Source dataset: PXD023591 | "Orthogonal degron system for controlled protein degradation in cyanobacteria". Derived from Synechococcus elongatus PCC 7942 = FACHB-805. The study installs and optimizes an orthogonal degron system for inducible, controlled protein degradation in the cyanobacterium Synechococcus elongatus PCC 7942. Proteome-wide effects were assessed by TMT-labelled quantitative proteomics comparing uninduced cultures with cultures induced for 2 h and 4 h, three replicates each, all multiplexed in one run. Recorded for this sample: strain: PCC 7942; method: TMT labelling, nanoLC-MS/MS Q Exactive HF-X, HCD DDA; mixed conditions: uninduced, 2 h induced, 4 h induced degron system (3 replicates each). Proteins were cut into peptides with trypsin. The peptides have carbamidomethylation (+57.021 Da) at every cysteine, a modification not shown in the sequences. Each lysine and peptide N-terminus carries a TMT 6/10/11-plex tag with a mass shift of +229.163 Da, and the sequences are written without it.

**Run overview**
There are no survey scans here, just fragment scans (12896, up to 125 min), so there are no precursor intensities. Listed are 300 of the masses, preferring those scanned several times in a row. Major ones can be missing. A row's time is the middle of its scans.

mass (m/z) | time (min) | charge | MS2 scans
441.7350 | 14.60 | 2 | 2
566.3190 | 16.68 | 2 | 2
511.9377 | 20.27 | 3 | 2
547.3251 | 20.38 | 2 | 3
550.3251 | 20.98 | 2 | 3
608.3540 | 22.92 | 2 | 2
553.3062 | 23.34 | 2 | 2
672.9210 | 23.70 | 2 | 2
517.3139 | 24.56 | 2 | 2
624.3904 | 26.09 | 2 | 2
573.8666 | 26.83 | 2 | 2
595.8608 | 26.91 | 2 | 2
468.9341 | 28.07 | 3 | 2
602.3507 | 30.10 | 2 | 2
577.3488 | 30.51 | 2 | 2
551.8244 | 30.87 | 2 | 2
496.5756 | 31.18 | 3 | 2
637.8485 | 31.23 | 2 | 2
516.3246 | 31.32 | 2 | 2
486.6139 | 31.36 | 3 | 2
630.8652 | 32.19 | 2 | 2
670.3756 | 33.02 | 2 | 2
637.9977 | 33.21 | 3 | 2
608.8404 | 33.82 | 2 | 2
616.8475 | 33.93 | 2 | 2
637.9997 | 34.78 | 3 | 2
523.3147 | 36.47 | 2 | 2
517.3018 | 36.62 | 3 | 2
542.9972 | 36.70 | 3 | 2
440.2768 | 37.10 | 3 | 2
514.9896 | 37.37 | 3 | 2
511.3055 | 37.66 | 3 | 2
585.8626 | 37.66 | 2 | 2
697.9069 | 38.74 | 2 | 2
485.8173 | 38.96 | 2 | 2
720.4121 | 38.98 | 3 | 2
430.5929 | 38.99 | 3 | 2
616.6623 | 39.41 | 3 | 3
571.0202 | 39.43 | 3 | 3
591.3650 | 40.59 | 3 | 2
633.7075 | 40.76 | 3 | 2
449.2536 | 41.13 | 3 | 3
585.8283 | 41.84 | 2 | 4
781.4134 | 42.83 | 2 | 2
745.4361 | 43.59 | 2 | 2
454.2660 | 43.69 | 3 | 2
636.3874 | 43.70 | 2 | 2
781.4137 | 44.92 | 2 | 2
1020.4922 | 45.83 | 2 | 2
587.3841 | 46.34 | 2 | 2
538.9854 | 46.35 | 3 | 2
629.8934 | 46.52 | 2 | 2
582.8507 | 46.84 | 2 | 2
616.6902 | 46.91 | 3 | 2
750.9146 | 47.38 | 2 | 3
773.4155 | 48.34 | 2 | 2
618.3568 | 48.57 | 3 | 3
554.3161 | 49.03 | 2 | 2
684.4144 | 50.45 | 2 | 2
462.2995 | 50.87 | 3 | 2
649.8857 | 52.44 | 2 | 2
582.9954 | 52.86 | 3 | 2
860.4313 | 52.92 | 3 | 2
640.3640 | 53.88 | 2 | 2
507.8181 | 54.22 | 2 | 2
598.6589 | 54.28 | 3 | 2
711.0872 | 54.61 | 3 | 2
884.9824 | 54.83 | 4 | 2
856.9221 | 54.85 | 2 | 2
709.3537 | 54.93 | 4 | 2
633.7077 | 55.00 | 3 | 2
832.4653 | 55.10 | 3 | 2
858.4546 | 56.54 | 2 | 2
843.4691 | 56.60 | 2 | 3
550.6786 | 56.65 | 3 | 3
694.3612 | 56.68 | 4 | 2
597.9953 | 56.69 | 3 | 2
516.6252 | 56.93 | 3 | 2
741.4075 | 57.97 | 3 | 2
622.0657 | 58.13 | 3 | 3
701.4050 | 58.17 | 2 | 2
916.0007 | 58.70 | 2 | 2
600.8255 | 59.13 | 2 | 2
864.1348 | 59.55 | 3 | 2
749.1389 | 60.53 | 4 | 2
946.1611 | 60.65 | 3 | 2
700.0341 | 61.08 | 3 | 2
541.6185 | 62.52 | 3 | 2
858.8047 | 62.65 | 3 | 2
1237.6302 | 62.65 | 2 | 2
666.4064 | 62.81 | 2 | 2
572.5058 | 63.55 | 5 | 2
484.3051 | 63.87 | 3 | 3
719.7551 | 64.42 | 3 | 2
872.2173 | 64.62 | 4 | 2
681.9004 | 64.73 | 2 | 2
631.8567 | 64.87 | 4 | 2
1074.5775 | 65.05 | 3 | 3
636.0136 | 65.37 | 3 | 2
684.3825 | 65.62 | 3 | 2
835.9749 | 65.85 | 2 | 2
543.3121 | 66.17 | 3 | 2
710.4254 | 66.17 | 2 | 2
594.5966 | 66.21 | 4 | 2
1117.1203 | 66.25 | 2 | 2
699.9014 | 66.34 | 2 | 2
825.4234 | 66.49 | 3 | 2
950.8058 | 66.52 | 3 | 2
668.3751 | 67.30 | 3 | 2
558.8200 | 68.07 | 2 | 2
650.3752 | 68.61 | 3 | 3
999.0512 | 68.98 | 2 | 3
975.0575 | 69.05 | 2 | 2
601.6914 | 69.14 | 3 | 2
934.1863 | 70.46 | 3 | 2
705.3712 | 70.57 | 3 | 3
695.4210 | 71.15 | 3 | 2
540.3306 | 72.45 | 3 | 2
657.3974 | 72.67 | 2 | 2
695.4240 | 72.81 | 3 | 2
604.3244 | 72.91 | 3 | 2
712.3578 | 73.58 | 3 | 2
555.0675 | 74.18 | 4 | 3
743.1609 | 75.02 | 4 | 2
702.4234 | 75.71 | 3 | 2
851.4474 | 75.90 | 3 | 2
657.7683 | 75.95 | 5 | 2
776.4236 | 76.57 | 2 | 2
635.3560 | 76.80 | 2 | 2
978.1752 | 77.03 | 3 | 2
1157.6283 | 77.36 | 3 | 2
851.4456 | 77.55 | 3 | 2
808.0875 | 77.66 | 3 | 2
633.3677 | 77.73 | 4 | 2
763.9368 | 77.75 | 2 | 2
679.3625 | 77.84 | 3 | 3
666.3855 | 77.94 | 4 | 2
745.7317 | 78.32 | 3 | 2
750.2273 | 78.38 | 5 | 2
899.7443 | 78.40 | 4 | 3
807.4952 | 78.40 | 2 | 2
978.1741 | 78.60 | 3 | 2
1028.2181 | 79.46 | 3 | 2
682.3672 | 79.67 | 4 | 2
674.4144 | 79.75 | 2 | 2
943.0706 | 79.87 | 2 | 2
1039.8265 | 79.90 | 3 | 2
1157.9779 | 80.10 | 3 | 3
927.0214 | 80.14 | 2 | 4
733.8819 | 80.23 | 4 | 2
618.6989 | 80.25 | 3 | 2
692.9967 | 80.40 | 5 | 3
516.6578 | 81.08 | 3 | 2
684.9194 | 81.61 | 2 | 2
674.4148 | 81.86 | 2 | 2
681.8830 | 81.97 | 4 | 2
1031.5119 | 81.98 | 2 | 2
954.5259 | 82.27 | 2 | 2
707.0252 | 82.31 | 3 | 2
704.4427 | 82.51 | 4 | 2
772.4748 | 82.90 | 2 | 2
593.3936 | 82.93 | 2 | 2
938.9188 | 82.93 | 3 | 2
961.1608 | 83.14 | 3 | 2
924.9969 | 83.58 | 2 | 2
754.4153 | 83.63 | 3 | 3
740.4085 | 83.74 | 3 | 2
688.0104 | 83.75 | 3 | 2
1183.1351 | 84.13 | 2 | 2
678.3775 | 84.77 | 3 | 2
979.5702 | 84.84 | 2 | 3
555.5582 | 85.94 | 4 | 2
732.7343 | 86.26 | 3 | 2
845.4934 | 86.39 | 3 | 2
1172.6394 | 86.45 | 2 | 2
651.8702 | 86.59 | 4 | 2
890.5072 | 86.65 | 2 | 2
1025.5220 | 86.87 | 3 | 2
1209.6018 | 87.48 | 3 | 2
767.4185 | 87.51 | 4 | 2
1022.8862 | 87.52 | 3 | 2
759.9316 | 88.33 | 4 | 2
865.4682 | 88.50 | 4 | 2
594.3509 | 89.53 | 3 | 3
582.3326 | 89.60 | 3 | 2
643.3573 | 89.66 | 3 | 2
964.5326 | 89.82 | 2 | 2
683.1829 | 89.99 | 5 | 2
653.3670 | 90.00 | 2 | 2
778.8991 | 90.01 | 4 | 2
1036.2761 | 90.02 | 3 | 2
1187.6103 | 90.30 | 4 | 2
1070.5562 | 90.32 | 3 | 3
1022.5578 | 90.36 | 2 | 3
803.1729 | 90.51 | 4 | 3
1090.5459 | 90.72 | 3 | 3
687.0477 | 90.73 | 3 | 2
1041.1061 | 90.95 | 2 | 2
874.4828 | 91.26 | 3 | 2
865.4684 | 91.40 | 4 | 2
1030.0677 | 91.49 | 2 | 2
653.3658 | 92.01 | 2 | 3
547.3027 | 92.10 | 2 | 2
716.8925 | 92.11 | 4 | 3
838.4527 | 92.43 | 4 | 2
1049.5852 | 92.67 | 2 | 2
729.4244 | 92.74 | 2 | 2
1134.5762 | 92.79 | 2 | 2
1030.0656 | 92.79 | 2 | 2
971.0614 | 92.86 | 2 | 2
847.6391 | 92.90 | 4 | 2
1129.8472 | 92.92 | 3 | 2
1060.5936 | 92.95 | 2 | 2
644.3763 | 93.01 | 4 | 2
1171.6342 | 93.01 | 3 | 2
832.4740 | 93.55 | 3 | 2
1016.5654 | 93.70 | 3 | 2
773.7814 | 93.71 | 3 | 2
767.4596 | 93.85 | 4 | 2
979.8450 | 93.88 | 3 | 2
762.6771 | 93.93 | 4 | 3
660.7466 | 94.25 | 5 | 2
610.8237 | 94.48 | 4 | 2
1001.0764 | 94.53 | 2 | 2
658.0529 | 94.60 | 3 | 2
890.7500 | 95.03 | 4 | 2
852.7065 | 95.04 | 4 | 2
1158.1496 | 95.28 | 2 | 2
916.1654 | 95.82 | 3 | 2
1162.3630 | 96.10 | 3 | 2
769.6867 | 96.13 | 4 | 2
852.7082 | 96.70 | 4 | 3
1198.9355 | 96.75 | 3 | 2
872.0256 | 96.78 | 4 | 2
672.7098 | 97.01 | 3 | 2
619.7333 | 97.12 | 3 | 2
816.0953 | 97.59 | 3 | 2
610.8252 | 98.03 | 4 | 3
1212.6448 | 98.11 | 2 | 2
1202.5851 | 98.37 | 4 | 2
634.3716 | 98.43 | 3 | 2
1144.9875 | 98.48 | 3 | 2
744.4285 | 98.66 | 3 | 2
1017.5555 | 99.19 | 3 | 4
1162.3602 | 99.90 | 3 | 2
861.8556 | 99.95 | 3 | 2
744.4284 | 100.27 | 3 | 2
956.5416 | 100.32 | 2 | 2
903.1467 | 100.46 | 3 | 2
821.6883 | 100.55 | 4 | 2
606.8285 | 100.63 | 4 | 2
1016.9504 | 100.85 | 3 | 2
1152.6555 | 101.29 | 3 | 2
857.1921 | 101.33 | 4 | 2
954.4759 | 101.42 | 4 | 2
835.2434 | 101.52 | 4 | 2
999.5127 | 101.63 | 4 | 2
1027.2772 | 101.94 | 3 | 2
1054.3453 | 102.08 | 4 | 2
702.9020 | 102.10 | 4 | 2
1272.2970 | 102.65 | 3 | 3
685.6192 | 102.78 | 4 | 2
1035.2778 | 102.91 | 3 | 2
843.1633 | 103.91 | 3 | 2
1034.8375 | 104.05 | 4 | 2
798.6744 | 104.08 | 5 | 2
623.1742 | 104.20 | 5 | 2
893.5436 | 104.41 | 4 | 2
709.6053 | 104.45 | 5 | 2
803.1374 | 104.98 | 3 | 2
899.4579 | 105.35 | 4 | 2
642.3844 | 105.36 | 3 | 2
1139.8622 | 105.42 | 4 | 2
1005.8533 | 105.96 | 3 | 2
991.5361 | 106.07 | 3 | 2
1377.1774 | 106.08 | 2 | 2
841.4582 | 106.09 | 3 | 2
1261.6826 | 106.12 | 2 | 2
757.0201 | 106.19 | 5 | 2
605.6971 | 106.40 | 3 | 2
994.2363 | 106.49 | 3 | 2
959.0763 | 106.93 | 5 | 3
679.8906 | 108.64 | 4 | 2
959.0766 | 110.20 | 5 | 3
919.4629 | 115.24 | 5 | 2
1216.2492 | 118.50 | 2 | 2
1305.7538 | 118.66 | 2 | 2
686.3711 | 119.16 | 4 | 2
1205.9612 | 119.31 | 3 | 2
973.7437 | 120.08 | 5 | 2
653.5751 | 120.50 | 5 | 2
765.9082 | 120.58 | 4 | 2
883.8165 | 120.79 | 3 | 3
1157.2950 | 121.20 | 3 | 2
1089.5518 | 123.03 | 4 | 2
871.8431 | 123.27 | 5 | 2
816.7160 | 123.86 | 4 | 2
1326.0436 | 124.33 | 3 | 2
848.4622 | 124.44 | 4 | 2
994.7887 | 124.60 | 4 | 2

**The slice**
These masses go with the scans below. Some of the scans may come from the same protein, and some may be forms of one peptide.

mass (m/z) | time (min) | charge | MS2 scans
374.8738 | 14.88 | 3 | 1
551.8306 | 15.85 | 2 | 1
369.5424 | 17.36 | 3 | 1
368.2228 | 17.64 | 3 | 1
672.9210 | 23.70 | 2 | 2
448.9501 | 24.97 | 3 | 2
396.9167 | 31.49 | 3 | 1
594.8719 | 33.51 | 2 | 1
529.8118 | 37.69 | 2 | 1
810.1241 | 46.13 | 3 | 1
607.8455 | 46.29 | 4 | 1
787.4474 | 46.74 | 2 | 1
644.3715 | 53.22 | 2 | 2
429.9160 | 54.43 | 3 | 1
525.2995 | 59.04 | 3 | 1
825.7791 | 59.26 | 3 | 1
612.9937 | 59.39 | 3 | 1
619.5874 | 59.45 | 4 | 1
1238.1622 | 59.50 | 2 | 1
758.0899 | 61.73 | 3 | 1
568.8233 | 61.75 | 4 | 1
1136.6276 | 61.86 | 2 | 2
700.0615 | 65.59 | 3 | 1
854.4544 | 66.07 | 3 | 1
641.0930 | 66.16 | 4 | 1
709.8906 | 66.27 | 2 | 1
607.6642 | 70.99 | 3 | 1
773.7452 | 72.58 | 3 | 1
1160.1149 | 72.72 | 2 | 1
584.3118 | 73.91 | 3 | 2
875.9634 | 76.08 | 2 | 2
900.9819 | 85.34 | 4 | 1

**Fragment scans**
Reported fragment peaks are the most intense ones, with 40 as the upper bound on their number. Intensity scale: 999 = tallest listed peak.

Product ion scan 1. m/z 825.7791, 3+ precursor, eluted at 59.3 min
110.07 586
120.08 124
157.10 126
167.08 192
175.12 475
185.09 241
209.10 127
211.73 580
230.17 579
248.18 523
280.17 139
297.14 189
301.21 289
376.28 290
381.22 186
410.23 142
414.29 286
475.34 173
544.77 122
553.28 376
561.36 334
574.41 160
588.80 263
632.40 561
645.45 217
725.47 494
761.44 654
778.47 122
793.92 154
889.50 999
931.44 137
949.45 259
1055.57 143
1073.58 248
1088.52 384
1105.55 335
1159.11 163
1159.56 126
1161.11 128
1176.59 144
Top hit: ALFAEQPSLIAPGGNAYTNRR (0.99)
Protein: C-phycocyanin beta subunit (cpcB1, P06539)
Assigned peaks: 175.12 [y1+ +R]; 1105.55 [y10+]; 553.28 [y10++]; 1176.59 [y11+ +A]; 588.80 [y11++]; 793.92 [y15++]; 301.21 [b1+ +A]; 414.29 [b2+ +L]; 561.36 [b3+ +F]; 632.40 [b4+ +A]; 761.44 [b5+ +E]; 889.50 [b6+ +Q]; 1073.58 [b8+ +PS]; 1088.52 [y10-NH3+]; 544.77 [y10-NH3++]; 1159.56 [y11-NH3+]; 1055.57 [b8-H2O+]; 157.10 [internal PS-CO]; 167.08 [internal PS-H2O]; 185.09 [internal PS]; 120.08 [imm F]; 230.17 [whole tag]

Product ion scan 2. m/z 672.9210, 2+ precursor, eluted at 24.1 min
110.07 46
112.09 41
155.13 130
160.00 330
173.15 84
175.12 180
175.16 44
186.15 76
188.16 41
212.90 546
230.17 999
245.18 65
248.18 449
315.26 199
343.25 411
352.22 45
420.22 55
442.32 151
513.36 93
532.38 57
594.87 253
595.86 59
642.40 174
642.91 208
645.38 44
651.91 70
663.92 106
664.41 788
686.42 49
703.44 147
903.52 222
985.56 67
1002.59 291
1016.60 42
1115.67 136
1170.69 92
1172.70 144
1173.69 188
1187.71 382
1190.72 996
Top hit: LVAEGNKR (0.99)
Protein: C-phycocyanin beta subunit (cpcB1, P06539) (or a close relative)
Assigned peaks: 175.12 [y1+ +R]; 532.38 [y2+ +K]; 703.44 [y4+ +GN]; 352.22 [y4++]; 903.52 [y6+ +AE]; 1002.59 [y7+ +V]; 343.25 [b1+ +L]; 442.32 [b2+ +V]; 513.36 [b3+ +A]; 642.40 [b4+ +E]; 686.42 [y4-NH3+]; 985.56 [y7-NH3+]; 315.26 [a1+]; 663.92 [p-H2O++]; 664.41 [p-NH3++]; 112.09 [imm R-NH3]; 230.17 [whole tag]

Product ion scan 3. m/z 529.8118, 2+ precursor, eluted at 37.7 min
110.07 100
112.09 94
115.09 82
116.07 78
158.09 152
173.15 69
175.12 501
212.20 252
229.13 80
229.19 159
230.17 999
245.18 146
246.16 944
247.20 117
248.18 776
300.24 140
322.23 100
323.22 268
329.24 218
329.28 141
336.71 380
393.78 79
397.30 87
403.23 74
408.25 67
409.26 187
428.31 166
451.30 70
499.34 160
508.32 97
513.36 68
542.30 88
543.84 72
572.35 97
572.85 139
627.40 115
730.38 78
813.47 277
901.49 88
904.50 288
Top hit: VVAQADAR (0.99)
Protein: C-phycocyanin beta subunit (cpcB1, P06539) (or a close relative)
Assigned peaks: 175.12 [y1+ +R]; 246.16 [y2+ +A]; 730.38 [y7+]; 329.24 [b1+ +V]; 428.31 [b2+ +V]; 499.34 [b3+ +A]; 627.40 [b4+ +Q]; 813.47 [b6+ +AD]; 158.09 [y1-NH3+]; 229.13 [y2-NH3+]; 112.09 [imm R-NH3]; 230.17 [whole tag]

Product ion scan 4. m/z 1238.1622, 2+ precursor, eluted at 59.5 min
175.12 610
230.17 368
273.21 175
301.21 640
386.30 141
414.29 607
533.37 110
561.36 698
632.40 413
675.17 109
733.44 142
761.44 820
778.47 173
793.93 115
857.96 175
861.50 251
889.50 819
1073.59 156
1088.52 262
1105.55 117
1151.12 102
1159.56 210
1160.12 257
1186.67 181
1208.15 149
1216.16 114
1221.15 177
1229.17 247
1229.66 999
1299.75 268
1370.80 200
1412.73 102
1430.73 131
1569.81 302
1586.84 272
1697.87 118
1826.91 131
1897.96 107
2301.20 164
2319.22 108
Same neutral mass as scan 1, in a different charge state and at about the same time. The peaks in common include that scan's b3+, b4+, b5+, b6+, b8+, y1+, y10+ and y15++.
Top hit: ALFAEQPSLIAPGGNAYTNRR (0.99)
Protein: C-phycocyanin beta subunit (cpcB1, P06539)
Assigned peaks: 175.12 [y1+ +R]; 1105.55 [y10+]; 1586.84 [y15+]; 793.93 [y15++]; 857.96 [y16++ +Q]; 301.21 [b1+ +A]; 414.29 [b2+ +L]; 561.36 [b3+ +F]; 632.40 [b4+ +A]; 761.44 [b5+ +E]; 889.50 [b6+ +Q]; 1073.59 [b8+ +PS]; 1186.67 [b9+ +L]; 1299.75 [b10+ +I]; 1370.80 [b11+ +A]; 2301.20 [b20+]; 1151.12 [b20++]; 1088.52 [y10-NH3+]; 1159.56 [y11-NH3+]; 1569.81 [y15-NH3+]; 1697.87 [y16-NH3+]; 1826.91 [y17-NH3+]; 1897.96 [y18-NH3+]; 273.21 [a1+]; 386.30 [a2+]; 533.37 [a3+]; 733.44 [a5+]; 861.50 [a6+]; 1229.17 [p-H2O++]; 1229.66 [p-NH3++]; 230.17 [whole tag]

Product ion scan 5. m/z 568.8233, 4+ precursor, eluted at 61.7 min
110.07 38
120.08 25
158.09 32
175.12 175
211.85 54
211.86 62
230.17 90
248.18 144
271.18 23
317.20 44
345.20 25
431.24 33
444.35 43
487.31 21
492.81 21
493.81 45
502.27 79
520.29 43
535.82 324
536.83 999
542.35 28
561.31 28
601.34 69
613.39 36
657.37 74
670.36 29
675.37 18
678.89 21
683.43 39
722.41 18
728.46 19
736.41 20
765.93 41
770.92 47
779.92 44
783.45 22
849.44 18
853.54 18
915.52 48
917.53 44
Top hit: IDTVNRITGNASSIVANAAR (0.90)
Protein: C-phycocyanin beta subunit (cpcB1, P06539) (or a close relative)
Assigned peaks: 175.12 [y1+ +R]; 431.24 [y4+ +NAA]; 502.27 [y5+ +A]; 601.34 [y6+ +V]; 657.37 [b10++]; 736.41 [b12++ +AS]; 779.92 [b13++ +S]; 158.09 [y1-NH3+]; 783.45 [y8-H2O+]; 770.92 [b13-H2O++]; 230.17 [whole tag]

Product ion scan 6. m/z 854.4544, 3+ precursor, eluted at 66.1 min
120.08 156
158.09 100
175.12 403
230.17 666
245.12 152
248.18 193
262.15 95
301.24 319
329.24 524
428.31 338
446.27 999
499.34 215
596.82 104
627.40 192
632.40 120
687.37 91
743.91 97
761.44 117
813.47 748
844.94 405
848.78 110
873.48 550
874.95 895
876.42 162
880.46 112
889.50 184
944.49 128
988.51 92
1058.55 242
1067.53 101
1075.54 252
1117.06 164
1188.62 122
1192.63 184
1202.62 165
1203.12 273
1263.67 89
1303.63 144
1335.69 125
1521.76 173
Compared with scan 3, this peptide measures about 1502.73 Da heavier. Shared peaks include that scan's b1+, b2+, b3+, b4+, b6+ and y1+.
Top hit: VVAQADARGEFLSDAQLDALSR (0.99)
Protein: C-phycocyanin beta subunit (cpcB1, P06539) (or a close relative)
Assigned peaks: 175.12 [y1+ +R]; 262.15 [y2+ +S]; 446.27 [y4+ +AL]; 873.48 [y8+]; 988.51 [y9+ +D]; 1075.54 [y10+ +S]; 1188.62 [y11+ +L]; 1335.69 [y12+ +F]; 1521.76 [y14+ +GE]; 874.95 [y16++ +AR]; 1067.53 [y20++]; 1117.06 [y21++ +V]; 329.24 [b1+ +V]; 428.31 [b2+ +V]; 499.34 [b3+ +A]; 627.40 [b4+ +Q]; 813.47 [b6+ +AD]; 687.37 [b11++]; 743.91 [b12++ +L]; 844.94 [b14++ +SD]; 880.46 [b15++ +A]; 944.49 [b16++ +Q]; 1058.55 [b18++ +LD]; 158.09 [y1-NH3+]; 245.12 [y2-NH3+]; 301.24 [a1+]; 848.78 [p-NH3+++]; 120.08 [imm F]; 230.17 [whole tag]

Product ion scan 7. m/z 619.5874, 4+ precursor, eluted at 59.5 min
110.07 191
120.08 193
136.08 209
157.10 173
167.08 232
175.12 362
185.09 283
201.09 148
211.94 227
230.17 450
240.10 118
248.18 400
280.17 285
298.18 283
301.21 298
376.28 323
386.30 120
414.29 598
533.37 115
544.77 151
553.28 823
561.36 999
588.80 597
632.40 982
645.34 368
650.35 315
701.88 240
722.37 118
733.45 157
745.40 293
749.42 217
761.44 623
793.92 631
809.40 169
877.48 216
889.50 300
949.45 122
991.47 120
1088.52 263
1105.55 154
Same neutral mass as scan 1, at another charge and at about the same time. The peaks in common include that scan's b4+, b5+, b6+, y1+, y10+, y10++, y11++ and y15++.
Top hit: ALFAEQPSLIAPGGNAYTNRR (0.99)
Protein: C-phycocyanin beta subunit (cpcB1, P06539)
Assigned peaks: 175.12 [y1+ +R]; 1105.55 [y10+]; 553.28 [y10++]; 588.80 [y11++ +A]; 645.34 [y12++ +I]; 701.88 [y13++ +L]; 745.40 [y14++ +S]; 793.92 [y15++ +P]; 301.21 [b1+ +A]; 414.29 [b2+ +L]; 561.36 [b3+ +F]; 632.40 [b4+ +A]; 761.44 [b5+ +E]; 889.50 [b6+ +Q]; 991.47 [y9-NH3+]; 1088.52 [y10-NH3+]; 544.77 [y10-NH3++]; 386.30 [a2+]; 533.37 [a3+]; 733.45 [a5+]; 157.10 [internal PS-CO]; 167.08 [internal PS-H2O]; 185.09 [internal PS]; 201.09 [internal AE]; 280.17 [internal PSL-H2O]; 298.18 [internal PSL]; 120.08 [imm F]; 136.08 [imm Y]; 230.17 [whole tag]

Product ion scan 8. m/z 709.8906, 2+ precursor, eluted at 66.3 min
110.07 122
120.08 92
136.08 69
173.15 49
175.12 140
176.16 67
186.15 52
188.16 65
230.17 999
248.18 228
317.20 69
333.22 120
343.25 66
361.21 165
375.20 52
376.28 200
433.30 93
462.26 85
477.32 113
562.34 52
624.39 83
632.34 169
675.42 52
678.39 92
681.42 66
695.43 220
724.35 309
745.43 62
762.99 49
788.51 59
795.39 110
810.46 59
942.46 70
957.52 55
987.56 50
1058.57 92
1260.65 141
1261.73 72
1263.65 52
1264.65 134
Top hit: MTFDAFTK (0.99)
Protein: C-phycocyanin beta subunit (cpcB1, P06539) (or a close relative)
Assigned peaks: 376.28 [y1+ +K]; 477.32 [y2+ +T]; 624.39 [y3+ +F]; 695.43 [y4+ +A]; 810.46 [y5+ +D]; 957.52 [y6+ +F]; 1058.57 [y7+ +T]; 361.21 [b1+ +M]; 462.26 [b2+ +T]; 724.35 [b4+ +FD]; 795.39 [b5+ +A]; 942.46 [b6+ +F]; 333.22 [a1+]; 120.08 [imm F]; 230.17 [whole tag]
Further peaks fit a co-eluting peptide: SLSDIIEGK (2+, m/z 710.43): 433.30 [y2+]; 562.34 [y3+]; 632.34 [b4+]; 675.42 [y4+]; 745.43 [b5+]; 788.51 [y5+]; 987.56 [b7+]

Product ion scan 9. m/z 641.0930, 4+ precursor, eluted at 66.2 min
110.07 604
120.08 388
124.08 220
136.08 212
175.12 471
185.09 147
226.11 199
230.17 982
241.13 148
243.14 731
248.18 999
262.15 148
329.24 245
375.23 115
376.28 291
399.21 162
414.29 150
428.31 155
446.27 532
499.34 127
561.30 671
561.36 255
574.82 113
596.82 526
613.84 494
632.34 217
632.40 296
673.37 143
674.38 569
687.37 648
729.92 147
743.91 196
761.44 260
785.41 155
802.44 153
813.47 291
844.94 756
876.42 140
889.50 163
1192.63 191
Same neutral mass as scan 6, at another charge and at about the same time. Recurring here: that scan's b3+, b6+, b11++, b12++, b14++, y1+, y2+ and y4+.
Top hit: VVAQADARGEFLSDAQLDALSR (0.99)
Protein: C-phycocyanin beta subunit (cpcB1, P06539) (or a close relative)
Assigned peaks: 175.12 [y1+ +R]; 262.15 [y2+ +S]; 375.23 [y3+ +L]; 446.27 [y4+ +A]; 561.30 [y5+ +D]; 674.38 [y6+ +L]; 802.44 [y7+ +Q]; 329.24 [b1+ +V]; 428.31 [b2+ +V]; 499.34 [b3+ +A]; 813.47 [b6+ +QAD]; 613.84 [b10++]; 687.37 [b11++ +F]; 743.91 [b12++ +L]; 844.94 [b14++ +SD]; 785.41 [y7-NH3+]; 120.08 [imm F]; 230.17 [whole tag]

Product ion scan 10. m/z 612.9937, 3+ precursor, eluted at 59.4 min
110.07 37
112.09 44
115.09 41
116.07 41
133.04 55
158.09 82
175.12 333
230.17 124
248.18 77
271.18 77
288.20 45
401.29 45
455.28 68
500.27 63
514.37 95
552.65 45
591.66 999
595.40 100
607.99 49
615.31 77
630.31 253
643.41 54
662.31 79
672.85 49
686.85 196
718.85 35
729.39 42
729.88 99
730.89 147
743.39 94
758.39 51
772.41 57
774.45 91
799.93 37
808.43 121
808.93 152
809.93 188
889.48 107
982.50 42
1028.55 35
Top hit: M(+15.99)AACLRDMEIILR (0.99)
Protein: C-phycocyanin beta subunit (cpcB1, P06539) (or a close relative)
Assigned peaks: 175.12 [y1+ +R]; 288.20 [y2+ +L]; 401.29 [y3+ +I]; 514.37 [y4+ +I]; 643.41 [y5+ +E]; 774.45 [y6+ +M]; 889.48 [y7+ +D]; 730.89 [y12++]; 662.31 [b9++]; 718.85 [b10++ +I]; 158.09 [y1-NH3+]; 271.18 [y2-NH3+]; 1028.55 [y8-NH3+]; 455.28 [b3-CH4SO+]; 615.31 [b4-CH4SO+]; 591.66 [p-CH4SO+++]; 112.09 [imm R-NH3]; 133.04 [imm C(cam)]; 230.17 [whole tag]

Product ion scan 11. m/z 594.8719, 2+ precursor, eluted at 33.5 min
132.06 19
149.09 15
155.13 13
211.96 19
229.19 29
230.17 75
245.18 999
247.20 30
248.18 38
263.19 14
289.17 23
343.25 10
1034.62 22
Top hit: LVAEGNK (0.60); else none of these (0.40)
Protein: C-phycocyanin beta subunit (cpcB1, P06539) (or a close relative), if the peptide is right
Assigned peaks: 343.25 [b1+ +L]; 230.17 [whole tag]

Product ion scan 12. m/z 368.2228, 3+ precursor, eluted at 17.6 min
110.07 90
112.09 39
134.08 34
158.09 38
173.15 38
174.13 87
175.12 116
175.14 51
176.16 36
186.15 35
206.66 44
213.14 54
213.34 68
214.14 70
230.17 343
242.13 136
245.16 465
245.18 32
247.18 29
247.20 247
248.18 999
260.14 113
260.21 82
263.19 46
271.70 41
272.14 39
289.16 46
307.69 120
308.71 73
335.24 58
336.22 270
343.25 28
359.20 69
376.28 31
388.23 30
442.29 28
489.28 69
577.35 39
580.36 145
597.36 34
Top hit: RIDTVNR (0.90)
Protein: C-phycocyanin beta subunit (cpcB1, P06539) (or a close relative)
Assigned peaks: 175.12 [y1+ +R]; 289.16 [y2+ +N]; 388.23 [y3+ +V]; 489.28 [y4+ +T]; 359.20 [y6++ +ID]; 307.69 [b3++ +RID]; 158.09 [y1-NH3+]; 272.14 [y2-NH3+]; 597.36 [b3-NH3+]; 112.09 [imm R-NH3]; 230.17 [whole tag]

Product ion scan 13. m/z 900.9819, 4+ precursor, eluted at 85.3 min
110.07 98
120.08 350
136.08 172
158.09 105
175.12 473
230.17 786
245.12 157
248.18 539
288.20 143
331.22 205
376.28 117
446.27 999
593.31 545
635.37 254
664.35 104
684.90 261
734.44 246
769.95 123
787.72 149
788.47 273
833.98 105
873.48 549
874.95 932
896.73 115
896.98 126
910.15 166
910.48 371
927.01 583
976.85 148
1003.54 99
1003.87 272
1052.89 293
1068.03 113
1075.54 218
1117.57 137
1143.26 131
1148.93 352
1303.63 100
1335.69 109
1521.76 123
Against scan 6, the neutral mass is about 1039.56 Da heavier. Recurring here: that scan's y1+, y4+, y8+, y10+, y12+, y14+ and y16++.
Top hit: TFDAFTKVVAQADARGEFLSDAQLDALSR (0.99)
Protein: C-phycocyanin beta subunit (cpcB1, P06539) (or a close relative)
Assigned peaks: 175.12 [y1+ +R]; 446.27 [y4+ +ALS]; 873.48 [y8+]; 1075.54 [y10+ +SD]; 1335.69 [y12+ +FL]; 1521.76 [y14+ +GE]; 874.95 [y16++ +AR]; 1003.54 [y26+++]; 331.22 [b1+ +T]; 593.31 [b3+ +FD]; 664.35 [b4+ +A]; 635.37 [b7++ +FTK]; 684.90 [b8++ +V]; 734.44 [b9++ +V]; 769.95 [b10++ +A]; 833.98 [b11++ +Q]; 927.01 [b13++ +AD]; 910.15 [b21+++]; 158.09 [y1-NH3+]; 245.12 [y2-NH3+]; 896.73 [p-NH3++++]; 120.08 [imm F]; 230.17 [whole tag]; 896.98 [p-NH3++++ iso1]; 910.48 [b21+++ iso1]; 1003.87 [y26+++ iso1]

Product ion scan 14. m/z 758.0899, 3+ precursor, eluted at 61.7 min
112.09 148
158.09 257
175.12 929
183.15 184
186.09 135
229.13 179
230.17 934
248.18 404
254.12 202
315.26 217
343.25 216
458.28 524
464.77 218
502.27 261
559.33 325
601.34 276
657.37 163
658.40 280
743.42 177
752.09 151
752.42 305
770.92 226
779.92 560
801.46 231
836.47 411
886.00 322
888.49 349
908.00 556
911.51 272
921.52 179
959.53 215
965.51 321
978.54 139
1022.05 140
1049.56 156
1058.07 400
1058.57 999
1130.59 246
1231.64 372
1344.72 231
Same neutral mass as scan 5, at another charge and at about the same time. The peaks in common include that scan's b10++, b13++, y1+, y5+ and y6+.
Top hit: IDTVNRITGNASSIVANAAR (0.99)
Protein: C-phycocyanin beta subunit (cpcB1, P06539) (or a close relative)
Assigned peaks: 175.12 [y1+ +R]; 502.27 [y5+]; 601.34 [y6+ +V]; 801.46 [y8+ +SI]; 888.49 [y9+ +S]; 959.53 [y10+ +A]; 1130.59 [y12+ +GN]; 1231.64 [y13+ +T]; 1344.72 [y14+ +I]; 908.00 [y18++]; 965.51 [y19++ +D]; 343.25 [b1+ +I]; 458.28 [b2+ +D]; 559.33 [b3+ +T]; 658.40 [b4+ +V]; 464.77 [b6++ +NR]; 657.37 [b10++]; 779.92 [b13++ +ASS]; 836.47 [b14++ +I]; 886.00 [b15++ +V]; 921.52 [b16++ +A]; 978.54 [b17++ +N]; 158.09 [y1-NH3+]; 229.13 [y2-NH3+]; 911.51 [b6-NH3+]; 770.92 [b13-H2O++]; 315.26 [a1+]; 752.09 [p-H2O+++]; 752.42 [p-NH3+++]; 186.09 [internal NA]; 112.09 [imm R-NH3]; 230.17 [whole tag]

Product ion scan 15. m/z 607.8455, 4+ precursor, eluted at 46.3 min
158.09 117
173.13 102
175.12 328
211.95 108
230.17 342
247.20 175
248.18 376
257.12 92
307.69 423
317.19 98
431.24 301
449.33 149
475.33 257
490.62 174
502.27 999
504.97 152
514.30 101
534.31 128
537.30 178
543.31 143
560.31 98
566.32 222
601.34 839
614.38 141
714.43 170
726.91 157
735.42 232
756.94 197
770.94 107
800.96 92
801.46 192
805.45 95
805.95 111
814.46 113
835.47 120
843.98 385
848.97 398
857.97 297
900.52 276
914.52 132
Against scan 5, this peptide measures about 156.09 Da heavier. Shared peaks include that scan's y1+, y4+, y5+ and y6+. Shifted by that mass, divided by the ion's charge: scan 5's b10++ to 735.42 (b11++ here), b12++ to 814.46 (b13++ here), b13++ to 857.97 (b14++ here).
Top hit: RIDTVNRITGNASSIVANAAR (0.99)
Protein: C-phycocyanin beta subunit (cpcB1, P06539) (or a close relative)
Assigned peaks: 175.12 [y1+ +R]; 317.19 [y3+ +AA]; 431.24 [y4+ +N]; 502.27 [y5+ +A]; 601.34 [y6+ +V]; 714.43 [y7+ +I]; 801.46 [y8+ +S]; 614.38 [b3+ +RID]; 307.69 [b3++]; 735.42 [b11++]; 490.62 [b11+++]; 770.94 [b12++ +A]; 514.30 [b12+++]; 814.46 [b13++ +S]; 543.31 [b13+++]; 857.97 [b14++ +S]; 914.52 [b15++ +I]; 158.09 [y1-NH3+]; 534.31 [b7-NH3++]; 726.91 [b11-NH3++]; 805.45 [b13-H2O++]; 805.95 [b13-NH3++]; 848.97 [b14-H2O++]; 257.12 [internal ANA]; 230.17 [whole tag]

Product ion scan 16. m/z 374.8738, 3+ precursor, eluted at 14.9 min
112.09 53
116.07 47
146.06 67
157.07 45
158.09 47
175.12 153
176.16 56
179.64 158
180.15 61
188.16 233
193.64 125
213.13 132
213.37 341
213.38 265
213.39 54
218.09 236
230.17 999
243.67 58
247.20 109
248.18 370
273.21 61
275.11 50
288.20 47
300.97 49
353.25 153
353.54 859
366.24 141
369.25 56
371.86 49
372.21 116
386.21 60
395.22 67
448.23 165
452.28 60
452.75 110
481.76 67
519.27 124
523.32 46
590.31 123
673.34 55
Top hit: RM(+15.99)AACLR (0.90)
Protein: C-phycocyanin beta subunit (cpcB1, P06539) (or a close relative)
Assigned peaks: 175.12 [y1+ +R]; 288.20 [y2+ +L]; 448.23 [y3+ +C]; 519.27 [y4+ +A]; 590.31 [y5+ +A]; 193.64 [b1++ +R]; 158.09 [y1-NH3+]; 673.34 [y6-CH4SO+]; 353.54 [p-CH4SO+++]; 112.09 [imm R-NH3]; 230.17 [whole tag]

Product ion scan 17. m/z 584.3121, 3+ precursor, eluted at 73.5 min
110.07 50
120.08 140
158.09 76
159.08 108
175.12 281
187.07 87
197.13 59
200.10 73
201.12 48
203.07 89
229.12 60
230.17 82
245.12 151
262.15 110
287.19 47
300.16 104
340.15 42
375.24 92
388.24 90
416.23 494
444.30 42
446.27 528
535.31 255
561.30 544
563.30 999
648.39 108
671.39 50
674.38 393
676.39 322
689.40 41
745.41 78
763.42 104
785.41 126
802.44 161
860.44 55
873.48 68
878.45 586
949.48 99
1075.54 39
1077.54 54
Against scan 6, this peptide measures about 810.43 Da lighter. Shared peaks include that scan's y1+, y2+, y4+, y8+ and y10+.
Top hit: GEFLSDAQLDALSR (0.99)
Protein: C-phycocyanin beta subunit (cpcB1, P06539) (or a close relative)
Assigned peaks: 175.12 [y1+ +R]; 262.15 [y2+ +S]; 375.24 [y3+ +L]; 446.27 [y4+ +A]; 561.30 [y5+ +D]; 674.38 [y6+ +L]; 802.44 [y7+ +Q]; 873.48 [y8+ +A]; 1075.54 [y10+ +SD]; 287.19 [b1+ +G]; 416.23 [b2+ +E]; 563.30 [b3+ +F]; 676.39 [b4+ +L]; 763.42 [b5+ +S]; 878.45 [b6+ +D]; 949.48 [b7+ +A]; 1077.54 [b8+ +Q]; 158.09 [y1-NH3+]; 245.12 [y2-NH3+]; 785.41 [y7-NH3+]; 745.41 [b5-H2O+]; 860.44 [b6-H2O+]; 388.24 [a2+]; 535.31 [a3+]; 648.39 [a4+]; 159.08 [internal DA-CO]; 187.07 [internal DA]; 200.10 [internal AQ]; 201.12 [internal LS]; 203.07 [internal SD]; 229.12 [internal LD]; 300.16 [internal LDA]; 120.08 [imm F]; 230.17 [whole tag]

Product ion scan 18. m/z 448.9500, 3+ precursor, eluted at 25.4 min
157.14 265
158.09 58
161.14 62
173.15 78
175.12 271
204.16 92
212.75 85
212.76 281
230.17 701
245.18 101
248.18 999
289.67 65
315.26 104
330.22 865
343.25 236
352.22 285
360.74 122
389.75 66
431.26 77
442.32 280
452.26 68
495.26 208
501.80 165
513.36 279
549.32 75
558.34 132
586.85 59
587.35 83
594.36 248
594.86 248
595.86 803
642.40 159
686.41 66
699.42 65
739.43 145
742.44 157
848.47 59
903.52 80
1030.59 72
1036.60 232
The same neutral mass as scan 2, in a different charge state. Recurring here: scan 2's b1+, b2+, b3+, b4+, y1+, y4++ and y6+.
Top hit: LVAEGNKR (0.99)
Protein: C-phycocyanin beta subunit (cpcB1, P06539) (or a close relative)
Assigned peaks: 175.12 [y1+ +R]; 352.22 [y4++ +GNK]; 903.52 [y6+ +AE]; 452.26 [y6++]; 501.80 [y7++ +V]; 343.25 [b1+ +L]; 442.32 [b2+ +V]; 513.36 [b3+ +A]; 642.40 [b4+ +E]; 699.42 [b5+ +G]; 158.09 [y1-NH3+]; 686.41 [y4-NH3+]; 315.26 [a1+]; 230.17 [whole tag]

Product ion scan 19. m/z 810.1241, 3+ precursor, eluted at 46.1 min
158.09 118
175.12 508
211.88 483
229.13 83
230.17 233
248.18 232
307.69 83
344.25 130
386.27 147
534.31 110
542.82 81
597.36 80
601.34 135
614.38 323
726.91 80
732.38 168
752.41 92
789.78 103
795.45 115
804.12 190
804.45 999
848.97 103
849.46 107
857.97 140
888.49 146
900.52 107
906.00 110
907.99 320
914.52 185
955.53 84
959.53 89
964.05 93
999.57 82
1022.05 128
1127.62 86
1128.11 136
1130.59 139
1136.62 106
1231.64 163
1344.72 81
The same neutral mass as scan 15, at another charge and at about the same time. Recurring here: scan 15's b3+, b3++, b14++, b15++, y1+ and y6+.
Top hit: RIDTVNRITGNASSIVANAAR (0.99)
Protein: C-phycocyanin beta subunit (cpcB1, P06539) (or a close relative)
Assigned peaks: 175.12 [y1+ +R]; 601.34 [y6+]; 888.49 [y9+ +SSI]; 959.53 [y10+ +A]; 1130.59 [y12+ +GN]; 1231.64 [y13+ +T]; 1344.72 [y14+ +I]; 907.99 [y18++]; 1022.05 [y20++ +ID]; 386.27 [b1+ +R]; 614.38 [b3+ +ID]; 307.69 [b3++]; 542.82 [b7++]; 857.97 [b14++]; 914.52 [b15++ +I]; 964.05 [b16++ +V]; 999.57 [b17++ +A]; 1127.62 [b20++ +NAA]; 158.09 [y1-NH3+]; 229.13 [y2-NH3+]; 597.36 [b3-NH3+]; 534.31 [b7-NH3++]; 726.91 [b11-NH3++]; 848.97 [b14-H2O++]; 849.46 [b14-NH3++]; 906.00 [b15-NH3++]; 955.53 [b16-NH3++]; 804.12 [p-H2O+++]; 804.45 [p-NH3+++]; 230.17 [whole tag]; 1128.11 [b20++ iso1]

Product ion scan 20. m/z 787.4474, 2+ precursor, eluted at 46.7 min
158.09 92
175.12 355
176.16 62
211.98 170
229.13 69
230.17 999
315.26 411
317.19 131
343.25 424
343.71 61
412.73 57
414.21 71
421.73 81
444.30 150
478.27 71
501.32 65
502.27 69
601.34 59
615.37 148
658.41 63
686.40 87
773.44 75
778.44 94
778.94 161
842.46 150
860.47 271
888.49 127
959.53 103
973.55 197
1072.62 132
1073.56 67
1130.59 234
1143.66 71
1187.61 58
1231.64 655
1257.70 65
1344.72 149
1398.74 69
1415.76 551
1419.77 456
Relative to scan 14, this peptide measures about 698.37 Da lighter. The peaks in common include that scan's b1+, y1+, y5+, y6+, y9+, y10+, y12+ and y13+.
Top hit: ITGNASSIVANAAR (0.99)
Protein: C-phycocyanin beta subunit (cpcB1, P06539) (or a close relative)
Assigned peaks: 175.12 [y1+ +R]; 317.19 [y3+ +AA]; 502.27 [y5+ +AN]; 601.34 [y6+ +V]; 888.49 [y9+ +SSI]; 959.53 [y10+ +A]; 1073.56 [y11+ +N]; 1130.59 [y12+ +G]; 1231.64 [y13+ +T]; 343.25 [b1+ +I]; 444.30 [b2+ +T]; 501.32 [b3+ +G]; 615.37 [b4+ +N]; 686.40 [b5+ +A]; 773.44 [b6+ +S]; 860.47 [b7+ +S]; 973.55 [b8+ +I]; 1072.62 [b9+ +V]; 1143.66 [b10+ +A]; 1257.70 [b11+ +N]; 158.09 [y1-NH3+]; 229.13 [y2-NH3+]; 414.21 [y4-NH3+]; 842.46 [b7-H2O+]; 315.26 [a1+]; 658.41 [a5+]; 778.44 [p-H2O++]; 778.94 [p-NH3++]; 230.17 [whole tag]

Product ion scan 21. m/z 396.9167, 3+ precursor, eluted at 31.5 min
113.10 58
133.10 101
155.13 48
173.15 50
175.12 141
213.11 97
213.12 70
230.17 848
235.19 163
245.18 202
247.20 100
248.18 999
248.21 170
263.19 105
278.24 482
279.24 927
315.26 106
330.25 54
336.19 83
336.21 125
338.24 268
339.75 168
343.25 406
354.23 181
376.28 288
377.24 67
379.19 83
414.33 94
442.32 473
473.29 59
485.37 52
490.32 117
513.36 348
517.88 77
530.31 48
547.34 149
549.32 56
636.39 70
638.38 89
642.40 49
Compared with scan 2, the neutral mass is about 156.10 Da lighter. The peaks in common include that scan's b1+, b2+, b3+ and b4+. Moved by the same mass: scan 2's y2+ to 376.28 (y1+ here), y4+ to 547.34 (y3+ here).
Top hit: LVAEGNK (0.99)
Protein: C-phycocyanin beta subunit (cpcB1, P06539) (or a close relative)
Assigned peaks: 376.28 [y1+ +K]; 490.32 [y2+ +N]; 547.34 [y3+ +G]; 343.25 [b1+ +L]; 442.32 [b2+ +V]; 513.36 [b3+ +A]; 642.40 [b4+ +E]; 473.29 [y2-NH3+]; 530.31 [y3-NH3+]; 315.26 [a1+]; 414.33 [a2+]; 485.37 [a3+]; 230.17 [whole tag]

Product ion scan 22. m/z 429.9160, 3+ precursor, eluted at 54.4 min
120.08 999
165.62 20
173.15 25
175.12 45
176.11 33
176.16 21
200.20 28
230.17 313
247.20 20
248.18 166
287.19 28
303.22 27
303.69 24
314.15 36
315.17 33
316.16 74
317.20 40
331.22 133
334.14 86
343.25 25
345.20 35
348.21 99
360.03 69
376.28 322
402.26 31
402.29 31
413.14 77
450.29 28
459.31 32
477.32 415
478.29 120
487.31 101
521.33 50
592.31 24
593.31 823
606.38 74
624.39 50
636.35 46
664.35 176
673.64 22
Against scan 8, the neutral mass is about 131.04 Da lighter. The peaks in common include scan 8's y1+, y2+ and y3+. Moved by the same mass: that scan's b2+ to 331.22 (b1+ here), b4+ to 593.31 (b3+ here), b5+ to 664.35 (b4+ here).
Top hit: TFDAFTK (0.99)
Protein: C-phycocyanin beta subunit (cpcB1, P06539) (or a close relative)
Assigned peaks: 376.28 [y1+ +K]; 477.32 [y2+ +T]; 624.39 [y3+ +F]; 331.22 [b1+ +T]; 478.29 [b2+ +F]; 593.31 [b3+ +D]; 664.35 [b4+ +A]; 459.31 [y2-H2O+]; 606.38 [y3-H2O+]; 303.69 [y3-H2O++]; 303.22 [a1+]; 450.29 [a2+]; 636.35 [a4+]; 334.14 [internal FDA]; 120.08 [imm F]; 230.17 [whole tag]

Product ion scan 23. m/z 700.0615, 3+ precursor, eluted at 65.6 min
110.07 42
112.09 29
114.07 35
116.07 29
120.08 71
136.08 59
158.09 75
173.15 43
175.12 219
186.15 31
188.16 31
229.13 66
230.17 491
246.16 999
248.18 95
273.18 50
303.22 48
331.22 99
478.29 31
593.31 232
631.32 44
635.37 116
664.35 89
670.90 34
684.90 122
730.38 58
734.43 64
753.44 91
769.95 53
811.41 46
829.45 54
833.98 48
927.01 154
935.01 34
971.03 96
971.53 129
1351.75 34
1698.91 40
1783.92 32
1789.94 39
Relative to scan 22, the neutral mass is about 810.44 Da heavier. Shared peaks include that scan's b1+, b2+, b3+ and b4+.
Top hit: TFDAFTKVVAQADAR (0.99)
Protein: C-phycocyanin beta subunit (cpcB1, P06539) (or a close relative)
Assigned peaks: 175.12 [y1+ +R]; 246.16 [y2+ +A]; 631.32 [y6+]; 730.38 [y7+ +V]; 829.45 [y8+ +V]; 753.44 [y12++]; 331.22 [b1+ +T]; 478.29 [b2+ +F]; 593.31 [b3+ +D]; 664.35 [b4+ +A]; 811.41 [b5+ +F]; 635.37 [b7++ +TK]; 684.90 [b8++ +V]; 734.43 [b9++ +V]; 769.95 [b10++ +A]; 833.98 [b11++ +Q]; 927.01 [b13++ +AD]; 158.09 [y1-NH3+]; 229.13 [y2-NH3+]; 303.22 [a1+]; 112.09 [imm R-NH3]; 120.08 [imm F]; 230.17 [whole tag]

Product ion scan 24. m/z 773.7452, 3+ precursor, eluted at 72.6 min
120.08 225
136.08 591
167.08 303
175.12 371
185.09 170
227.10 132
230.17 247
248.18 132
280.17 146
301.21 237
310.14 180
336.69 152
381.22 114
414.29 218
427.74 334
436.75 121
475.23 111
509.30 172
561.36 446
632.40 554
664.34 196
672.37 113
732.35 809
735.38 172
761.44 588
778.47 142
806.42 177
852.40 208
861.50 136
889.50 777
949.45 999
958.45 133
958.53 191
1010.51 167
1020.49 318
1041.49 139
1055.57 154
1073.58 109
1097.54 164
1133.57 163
Compared with scan 4, this peptide measures about 156.10 Da lighter. The peaks in common include scan 4's b1+, b2+, b3+, b4+, b5+, b6+, b8+ and y1+. Shifted by that mass: scan 4's y10+ to 949.45 (y9+ here).
Top hit: ALFAEQPSLIAPGGNAYTNR (0.99)
Protein: C-phycocyanin beta subunit (cpcB1, P06539)
Assigned peaks: 175.12 [y1+ +R]; 852.40 [y8+]; 949.45 [y9+ +P]; 475.23 [y9++]; 1020.49 [y10+ +A]; 1133.57 [y11+ +I]; 301.21 [b1+ +A]; 414.29 [b2+ +L]; 561.36 [b3+ +F]; 632.40 [b4+ +A]; 761.44 [b5+ +E]; 889.50 [b6+ +Q]; 1073.58 [b8+ +PS]; 1055.57 [b8-H2O+]; 861.50 [a6+]; 167.08 [internal PS-H2O]; 185.09 [internal PS]; 120.08 [imm F]; 136.08 [imm Y]; 230.17 [whole tag]
Further peaks fit a co-eluting peptide: AVGCDPETYSGFAAGFGVER (3+, m/z 773.70): 664.34 [y6+]; 732.35 [b5+]; 735.38 [y7+]; 806.42 [y8+]; 958.45 [b7+]; 1010.51 [y10+]; 1097.54 [y11+]

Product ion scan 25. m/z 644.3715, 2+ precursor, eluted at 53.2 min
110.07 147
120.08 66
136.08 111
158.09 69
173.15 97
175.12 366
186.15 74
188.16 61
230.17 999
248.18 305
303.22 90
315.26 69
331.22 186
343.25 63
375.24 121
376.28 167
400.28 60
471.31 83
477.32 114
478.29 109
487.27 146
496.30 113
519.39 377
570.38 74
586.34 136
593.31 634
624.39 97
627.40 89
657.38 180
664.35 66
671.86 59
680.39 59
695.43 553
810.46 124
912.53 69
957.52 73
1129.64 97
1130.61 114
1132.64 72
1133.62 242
The same neutral mass as scan 22, at another charge. The peaks in common include scan 22's b1+, b2+, b3+, b4+, y1+, y2+ and y3+.
Top hit: TFDAFTK (0.99)
Protein: C-phycocyanin beta subunit (cpcB1, P06539) (or a close relative)
Assigned peaks: 376.28 [y1+ +K]; 477.32 [y2+ +T]; 624.39 [y3+ +F]; 695.43 [y4+ +A]; 810.46 [y5+ +D]; 957.52 [y6+ +F]; 331.22 [b1+ +T]; 478.29 [b2+ +F]; 593.31 [b3+ +D]; 664.35 [b4+ +A]; 303.22 [a1+]; 120.08 [imm F]; 230.17 [whole tag]

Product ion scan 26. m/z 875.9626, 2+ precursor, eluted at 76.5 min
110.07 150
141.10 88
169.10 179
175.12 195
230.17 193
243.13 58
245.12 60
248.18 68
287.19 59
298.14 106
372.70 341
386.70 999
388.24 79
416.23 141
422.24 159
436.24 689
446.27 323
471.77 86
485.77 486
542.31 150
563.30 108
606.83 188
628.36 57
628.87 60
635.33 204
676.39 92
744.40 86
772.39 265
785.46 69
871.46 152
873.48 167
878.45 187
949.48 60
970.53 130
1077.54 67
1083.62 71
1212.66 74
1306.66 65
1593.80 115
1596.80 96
The same neutral mass as scan 17, in a different charge state, but 3 min later. Recurring here: scan 17's b3+, b4+, b6+, b7+, b8+, y1+, y4+ and y8+.
Top hit: GEFLSDAQLDALSR (0.99)
Protein: C-phycocyanin beta subunit (cpcB1, P06539) (or a close relative)
Assigned peaks: 175.12 [y1+ +R]; 446.27 [y4+ +ALS]; 873.48 [y8+]; 287.19 [b1+ +G]; 416.23 [b2+ +E]; 563.30 [b3+ +F]; 676.39 [b4+ +L]; 878.45 [b6+ +SD]; 949.48 [b7+ +A]; 1077.54 [b8+ +Q]; 245.12 [y2-NH3+]; 388.24 [a2+]; 230.17 [whole tag]

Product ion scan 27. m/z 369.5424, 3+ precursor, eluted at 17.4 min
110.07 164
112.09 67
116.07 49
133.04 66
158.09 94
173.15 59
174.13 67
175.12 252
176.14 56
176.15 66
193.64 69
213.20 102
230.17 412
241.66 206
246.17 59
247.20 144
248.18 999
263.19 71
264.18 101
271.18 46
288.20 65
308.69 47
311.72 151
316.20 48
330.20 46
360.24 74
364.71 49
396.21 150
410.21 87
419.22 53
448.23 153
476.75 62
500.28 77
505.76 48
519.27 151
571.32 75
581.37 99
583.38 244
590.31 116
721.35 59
Relative to scan 16, this peptide measures about 15.99 Da lighter. Recurring here: that scan's b1++, y1+, y2+, y3+, y4+ and y5+.
Top hit: RMAACLR (0.99)
Protein: C-phycocyanin beta subunit (cpcB1, P06539) (or a close relative)
Assigned peaks: 175.12 [y1+ +R]; 288.20 [y2+ +L]; 448.23 [y3+ +C]; 519.27 [y4+ +A]; 590.31 [y5+ +A]; 721.35 [y6+ +M]; 193.64 [b1++ +R]; 330.20 [b4++ +MAA]; 410.21 [b5++ +C]; 158.09 [y1-NH3+]; 271.18 [y2-NH3+]; 500.28 [b2-NH3+]; 571.32 [b3-NH3+]; 112.09 [imm R-NH3]; 133.04 [imm C(cam)]; 230.17 [whole tag]

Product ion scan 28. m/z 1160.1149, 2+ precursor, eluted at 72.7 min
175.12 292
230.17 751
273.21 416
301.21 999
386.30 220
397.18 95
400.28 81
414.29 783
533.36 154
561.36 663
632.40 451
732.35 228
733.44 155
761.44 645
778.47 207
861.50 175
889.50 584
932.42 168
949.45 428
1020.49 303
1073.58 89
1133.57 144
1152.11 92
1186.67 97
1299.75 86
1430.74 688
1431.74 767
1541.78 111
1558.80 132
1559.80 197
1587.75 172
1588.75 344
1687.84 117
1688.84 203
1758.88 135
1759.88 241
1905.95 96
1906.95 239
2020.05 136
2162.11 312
The same neutral mass as scan 24, at another charge and at about the same time. The peaks in common include that scan's b4+, b5+, b6+, b8+, y1+, y9+, y10+ and y11+.
Top hit: ALFAEQPSLIAPGGNAYTNR (0.99)
Protein: C-phycocyanin beta subunit (cpcB1, P06539)
Assigned peaks: 175.12 [y1+ +R]; 949.45 [y9+]; 1020.49 [y10+ +A]; 1133.57 [y11+ +I]; 1430.74 [y14+ +PSL]; 1558.80 [y15+ +Q]; 1687.84 [y16+ +E]; 1758.88 [y17+ +A]; 1905.95 [y18+ +F]; 301.21 [b1+ +A]; 414.29 [b2+ +L]; 561.36 [b3+ +F]; 632.40 [b4+ +A]; 761.44 [b5+ +E]; 889.50 [b6+ +Q]; 1073.58 [b8+ +PS]; 1186.67 [b9+ +L]; 1299.75 [b10+ +I]; 932.42 [y9-NH3+]; 1541.78 [y15-NH3+]; 273.21 [a1+]; 386.30 [a2+]; 533.36 [a3+]; 733.44 [a5+]; 861.50 [a6+]; 397.18 [internal PGGNA]; 230.17 [whole tag]; 1431.74 [y14+ iso1]; 1559.80 [y15+ iso1]; 1688.84 [y16+ iso1]; 1759.88 [y17+ iso1]

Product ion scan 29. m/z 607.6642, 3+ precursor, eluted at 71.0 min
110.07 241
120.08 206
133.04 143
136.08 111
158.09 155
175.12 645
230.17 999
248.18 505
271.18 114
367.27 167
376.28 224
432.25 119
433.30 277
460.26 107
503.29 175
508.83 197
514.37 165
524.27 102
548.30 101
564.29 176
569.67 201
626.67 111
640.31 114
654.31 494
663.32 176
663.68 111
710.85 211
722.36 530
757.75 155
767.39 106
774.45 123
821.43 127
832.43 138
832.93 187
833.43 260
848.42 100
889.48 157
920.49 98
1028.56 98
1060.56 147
Compared with scan 10, this peptide measures about 15.99 Da lighter. Shared peaks include scan 10's y1+, y4+, y6+ and y7+. Shifted by that mass, divided by the ion's charge: that scan's b9++ to 654.31, b10++ to 710.85.
Top hit: MAACLRDMEIILR (0.99)
Protein: C-phycocyanin beta subunit (cpcB1, P06539) (or a close relative)
Assigned peaks: 175.12 [y1+ +R]; 514.37 [y4+ +IIL]; 774.45 [y6+ +ME]; 889.48 [y7+ +D]; 432.25 [b2+ +MA]; 503.29 [b3+ +A]; 663.32 [b4+ +C]; 524.27 [b7++ +LRD]; 654.31 [b9++ +ME]; 710.85 [b10++ +I]; 767.39 [b11++ +I]; 158.09 [y1-NH3+]; 271.18 [y2-NH3+]; 1028.56 [y8-NH3+]; 133.04 [imm C(cam)]; 230.17 [whole tag]

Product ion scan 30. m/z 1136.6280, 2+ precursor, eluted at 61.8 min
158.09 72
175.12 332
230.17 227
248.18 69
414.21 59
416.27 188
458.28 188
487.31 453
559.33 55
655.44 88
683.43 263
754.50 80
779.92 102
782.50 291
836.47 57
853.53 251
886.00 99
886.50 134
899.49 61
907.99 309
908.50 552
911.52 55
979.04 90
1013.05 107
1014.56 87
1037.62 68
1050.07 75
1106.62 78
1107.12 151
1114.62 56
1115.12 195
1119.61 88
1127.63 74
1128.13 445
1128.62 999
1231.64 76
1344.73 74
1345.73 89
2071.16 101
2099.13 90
The same neutral mass as scan 14, in a different charge state and at about the same time. Shared peaks include that scan's b3+, b13++, b14++, b15++, y1+, y13+, y14+ and y18++.
Top hit: IDTVNRITGNASSIVANAAR (0.90)
Protein: C-phycocyanin beta subunit (cpcB1, P06539) (or a close relative)
Assigned peaks: 175.12 [y1+ +R]; 1231.64 [y13+]; 1344.73 [y14+ +I]; 907.99 [y18++]; 458.28 [b2+ +ID]; 559.33 [b3+ +T]; 779.92 [b13++]; 836.47 [b14++ +I]; 886.00 [b15++ +V]; 158.09 [y1-NH3+]; 414.21 [y4-NH3+]; 899.49 [y18-NH3++]; 911.52 [b6-NH3+]; 1127.63 [p-H2O++]; 1128.13 [p-NH3++]; 230.17 [whole tag]; 886.50 [b15++ iso1]; 908.50 [y18++ iso1]; 1128.62 [p-NH3++ iso1]; 1345.73 [y14+ iso1]

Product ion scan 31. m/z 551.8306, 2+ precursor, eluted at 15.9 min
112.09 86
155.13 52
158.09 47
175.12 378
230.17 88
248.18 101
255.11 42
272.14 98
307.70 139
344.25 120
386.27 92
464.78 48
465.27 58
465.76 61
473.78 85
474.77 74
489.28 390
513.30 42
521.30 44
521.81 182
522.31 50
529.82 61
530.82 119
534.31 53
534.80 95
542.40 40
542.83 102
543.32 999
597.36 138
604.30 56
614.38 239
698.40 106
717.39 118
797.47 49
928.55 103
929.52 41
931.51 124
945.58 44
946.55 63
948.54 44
Relative to scan 19, this peptide measures about 1325.70 Da lighter. Recurring here: that scan's b1+, b3+ and y1+. Moved by the same mass, divided by the ion's charge: that scan's b20++ to 464.78 (b6++ here).
Top hit: RIDTVNR (0.98)
Protein: C-phycocyanin beta subunit (cpcB1, P06539) (or a close relative)
Assigned peaks: 175.12 [y1+ +R]; 489.28 [y4+ +TVN]; 604.30 [y5+ +D]; 717.39 [y6+ +I]; 386.27 [b1+ +R]; 614.38 [b3+ +ID]; 928.55 [b6+ +TVN]; 464.78 [b6++]; 158.09 [y1-NH3+]; 272.14 [y2-NH3+]; 597.36 [b3-NH3+]; 698.40 [b4-NH3+]; 797.47 [b5-NH3+]; 542.83 [p-H2O++]; 543.32 [p-NH3++]; 112.09 [imm R-NH3]; 230.17 [whole tag]

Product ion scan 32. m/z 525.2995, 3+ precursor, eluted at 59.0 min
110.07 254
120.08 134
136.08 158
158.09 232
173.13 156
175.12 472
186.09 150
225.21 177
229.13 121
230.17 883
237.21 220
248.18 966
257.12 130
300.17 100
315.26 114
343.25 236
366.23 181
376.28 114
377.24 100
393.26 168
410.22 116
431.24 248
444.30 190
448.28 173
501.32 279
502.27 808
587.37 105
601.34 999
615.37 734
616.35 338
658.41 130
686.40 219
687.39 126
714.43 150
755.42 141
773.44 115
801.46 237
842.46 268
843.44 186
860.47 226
The same neutral mass as scan 20, at another charge, but 12 min later. Shared peaks include scan 20's b3+, b4+, b5+, b6+, b7+, y1+, y5+ and y6+.
Top hit: ITGNASSIVANAAR (0.99)
Protein: C-phycocyanin beta subunit (cpcB1, P06539) (or a close relative)
Assigned peaks: 175.12 [y1+ +R]; 431.24 [y4+ +NAA]; 502.27 [y5+ +A]; 601.34 [y6+ +V]; 714.43 [y7+ +I]; 801.46 [y8+ +S]; 343.25 [b1+ +I]; 444.30 [b2+ +T]; 501.32 [b3+ +G]; 615.37 [b4+ +N]; 686.40 [b5+ +A]; 773.44 [b6+ +S]; 860.47 [b7+ +S]; 158.09 [y1-NH3+]; 229.13 [y2-NH3+]; 300.17 [y3-NH3+]; 755.42 [b6-H2O+]; 842.46 [b7-H2O+]; 843.44 [b7-NH3+]; 315.26 [a1+]; 587.37 [a4+]; 658.41 [a5+]; 186.09 [internal NA]; 257.12 [internal ANA]; 230.17 [whole tag]

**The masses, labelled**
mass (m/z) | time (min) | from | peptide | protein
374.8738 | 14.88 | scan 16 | RM(+15.99)AACLR | cpcB1 (or a close relative)
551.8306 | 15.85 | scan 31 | RIDTVNR | cpcB1 (or a close relative)
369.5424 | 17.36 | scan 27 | RMAACLR | cpcB1 (or a close relative)
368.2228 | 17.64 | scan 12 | RIDTVNR | cpcB1 (or a close relative)
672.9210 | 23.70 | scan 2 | LVAEGNKR | cpcB1 (or a close relative)
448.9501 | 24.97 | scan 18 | LVAEGNKR | cpcB1 (or a close relative)
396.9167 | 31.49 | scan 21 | LVAEGNK | cpcB1 (or a close relative)
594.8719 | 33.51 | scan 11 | LVAEGNK (uncertain) | cpcB1 (or a close relative), if the peptide is right
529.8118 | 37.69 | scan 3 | VVAQADAR | cpcB1 (or a close relative)
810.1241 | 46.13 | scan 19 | RIDTVNRITGNASSIVANAAR | cpcB1 (or a close relative)
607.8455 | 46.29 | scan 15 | RIDTVNRITGNASSIVANAAR | cpcB1 (or a close relative)
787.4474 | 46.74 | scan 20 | ITGNASSIVANAAR | cpcB1 (or a close relative)
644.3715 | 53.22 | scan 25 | TFDAFTK | cpcB1 (or a close relative)
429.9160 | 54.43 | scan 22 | TFDAFTK | cpcB1 (or a close relative)
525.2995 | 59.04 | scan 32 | ITGNASSIVANAAR | cpcB1 (or a close relative)
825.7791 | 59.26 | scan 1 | ALFAEQPSLIAPGGNAYTNRR | cpcB1
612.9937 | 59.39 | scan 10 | M(+15.99)AACLRDMEIILR | cpcB1 (or a close relative)
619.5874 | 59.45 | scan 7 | ALFAEQPSLIAPGGNAYTNRR | cpcB1
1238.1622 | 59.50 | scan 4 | ALFAEQPSLIAPGGNAYTNRR | cpcB1
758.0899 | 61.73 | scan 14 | IDTVNRITGNASSIVANAAR | cpcB1 (or a close relative)
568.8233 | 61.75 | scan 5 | IDTVNRITGNASSIVANAAR | cpcB1 (or a close relative)
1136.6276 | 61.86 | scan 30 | IDTVNRITGNASSIVANAAR | cpcB1 (or a close relative)
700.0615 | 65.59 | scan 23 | TFDAFTKVVAQADAR | cpcB1 (or a close relative)
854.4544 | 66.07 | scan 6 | VVAQADARGEFLSDAQLDALSR | cpcB1 (or a close relative)
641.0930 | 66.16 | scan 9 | VVAQADARGEFLSDAQLDALSR | cpcB1 (or a close relative)
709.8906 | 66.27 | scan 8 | MTFDAFTK | cpcB1 (or a close relative)
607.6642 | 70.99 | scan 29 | MAACLRDMEIILR | cpcB1 (or a close relative)
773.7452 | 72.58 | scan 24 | ALFAEQPSLIAPGGNAYTNR | cpcB1
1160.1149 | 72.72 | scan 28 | ALFAEQPSLIAPGGNAYTNR | cpcB1
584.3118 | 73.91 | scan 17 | GEFLSDAQLDALSR | cpcB1 (or a close relative)
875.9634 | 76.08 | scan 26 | GEFLSDAQLDALSR | cpcB1 (or a close relative)
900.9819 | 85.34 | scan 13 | TFDAFTKVVAQADARGEFLSDAQLDALSR | cpcB1 (or a close relative)

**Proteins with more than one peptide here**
- Scans 1, 2, 3, 4, 5, 6, 7, 8, 9, 10, 12, 13, 14, 15, 16, 17, 18, 19, 20, 21, 22, 23, 24, 25, 26, 27, 28, 29, 30, 31 and 32: 17 peptides of C-phycocyanin beta subunit (cpcB1, P06539). These scans cover residues 1-92 of its 173 residues. 15 of the peptides could also come from a close relative. Scan 11 may belong here too.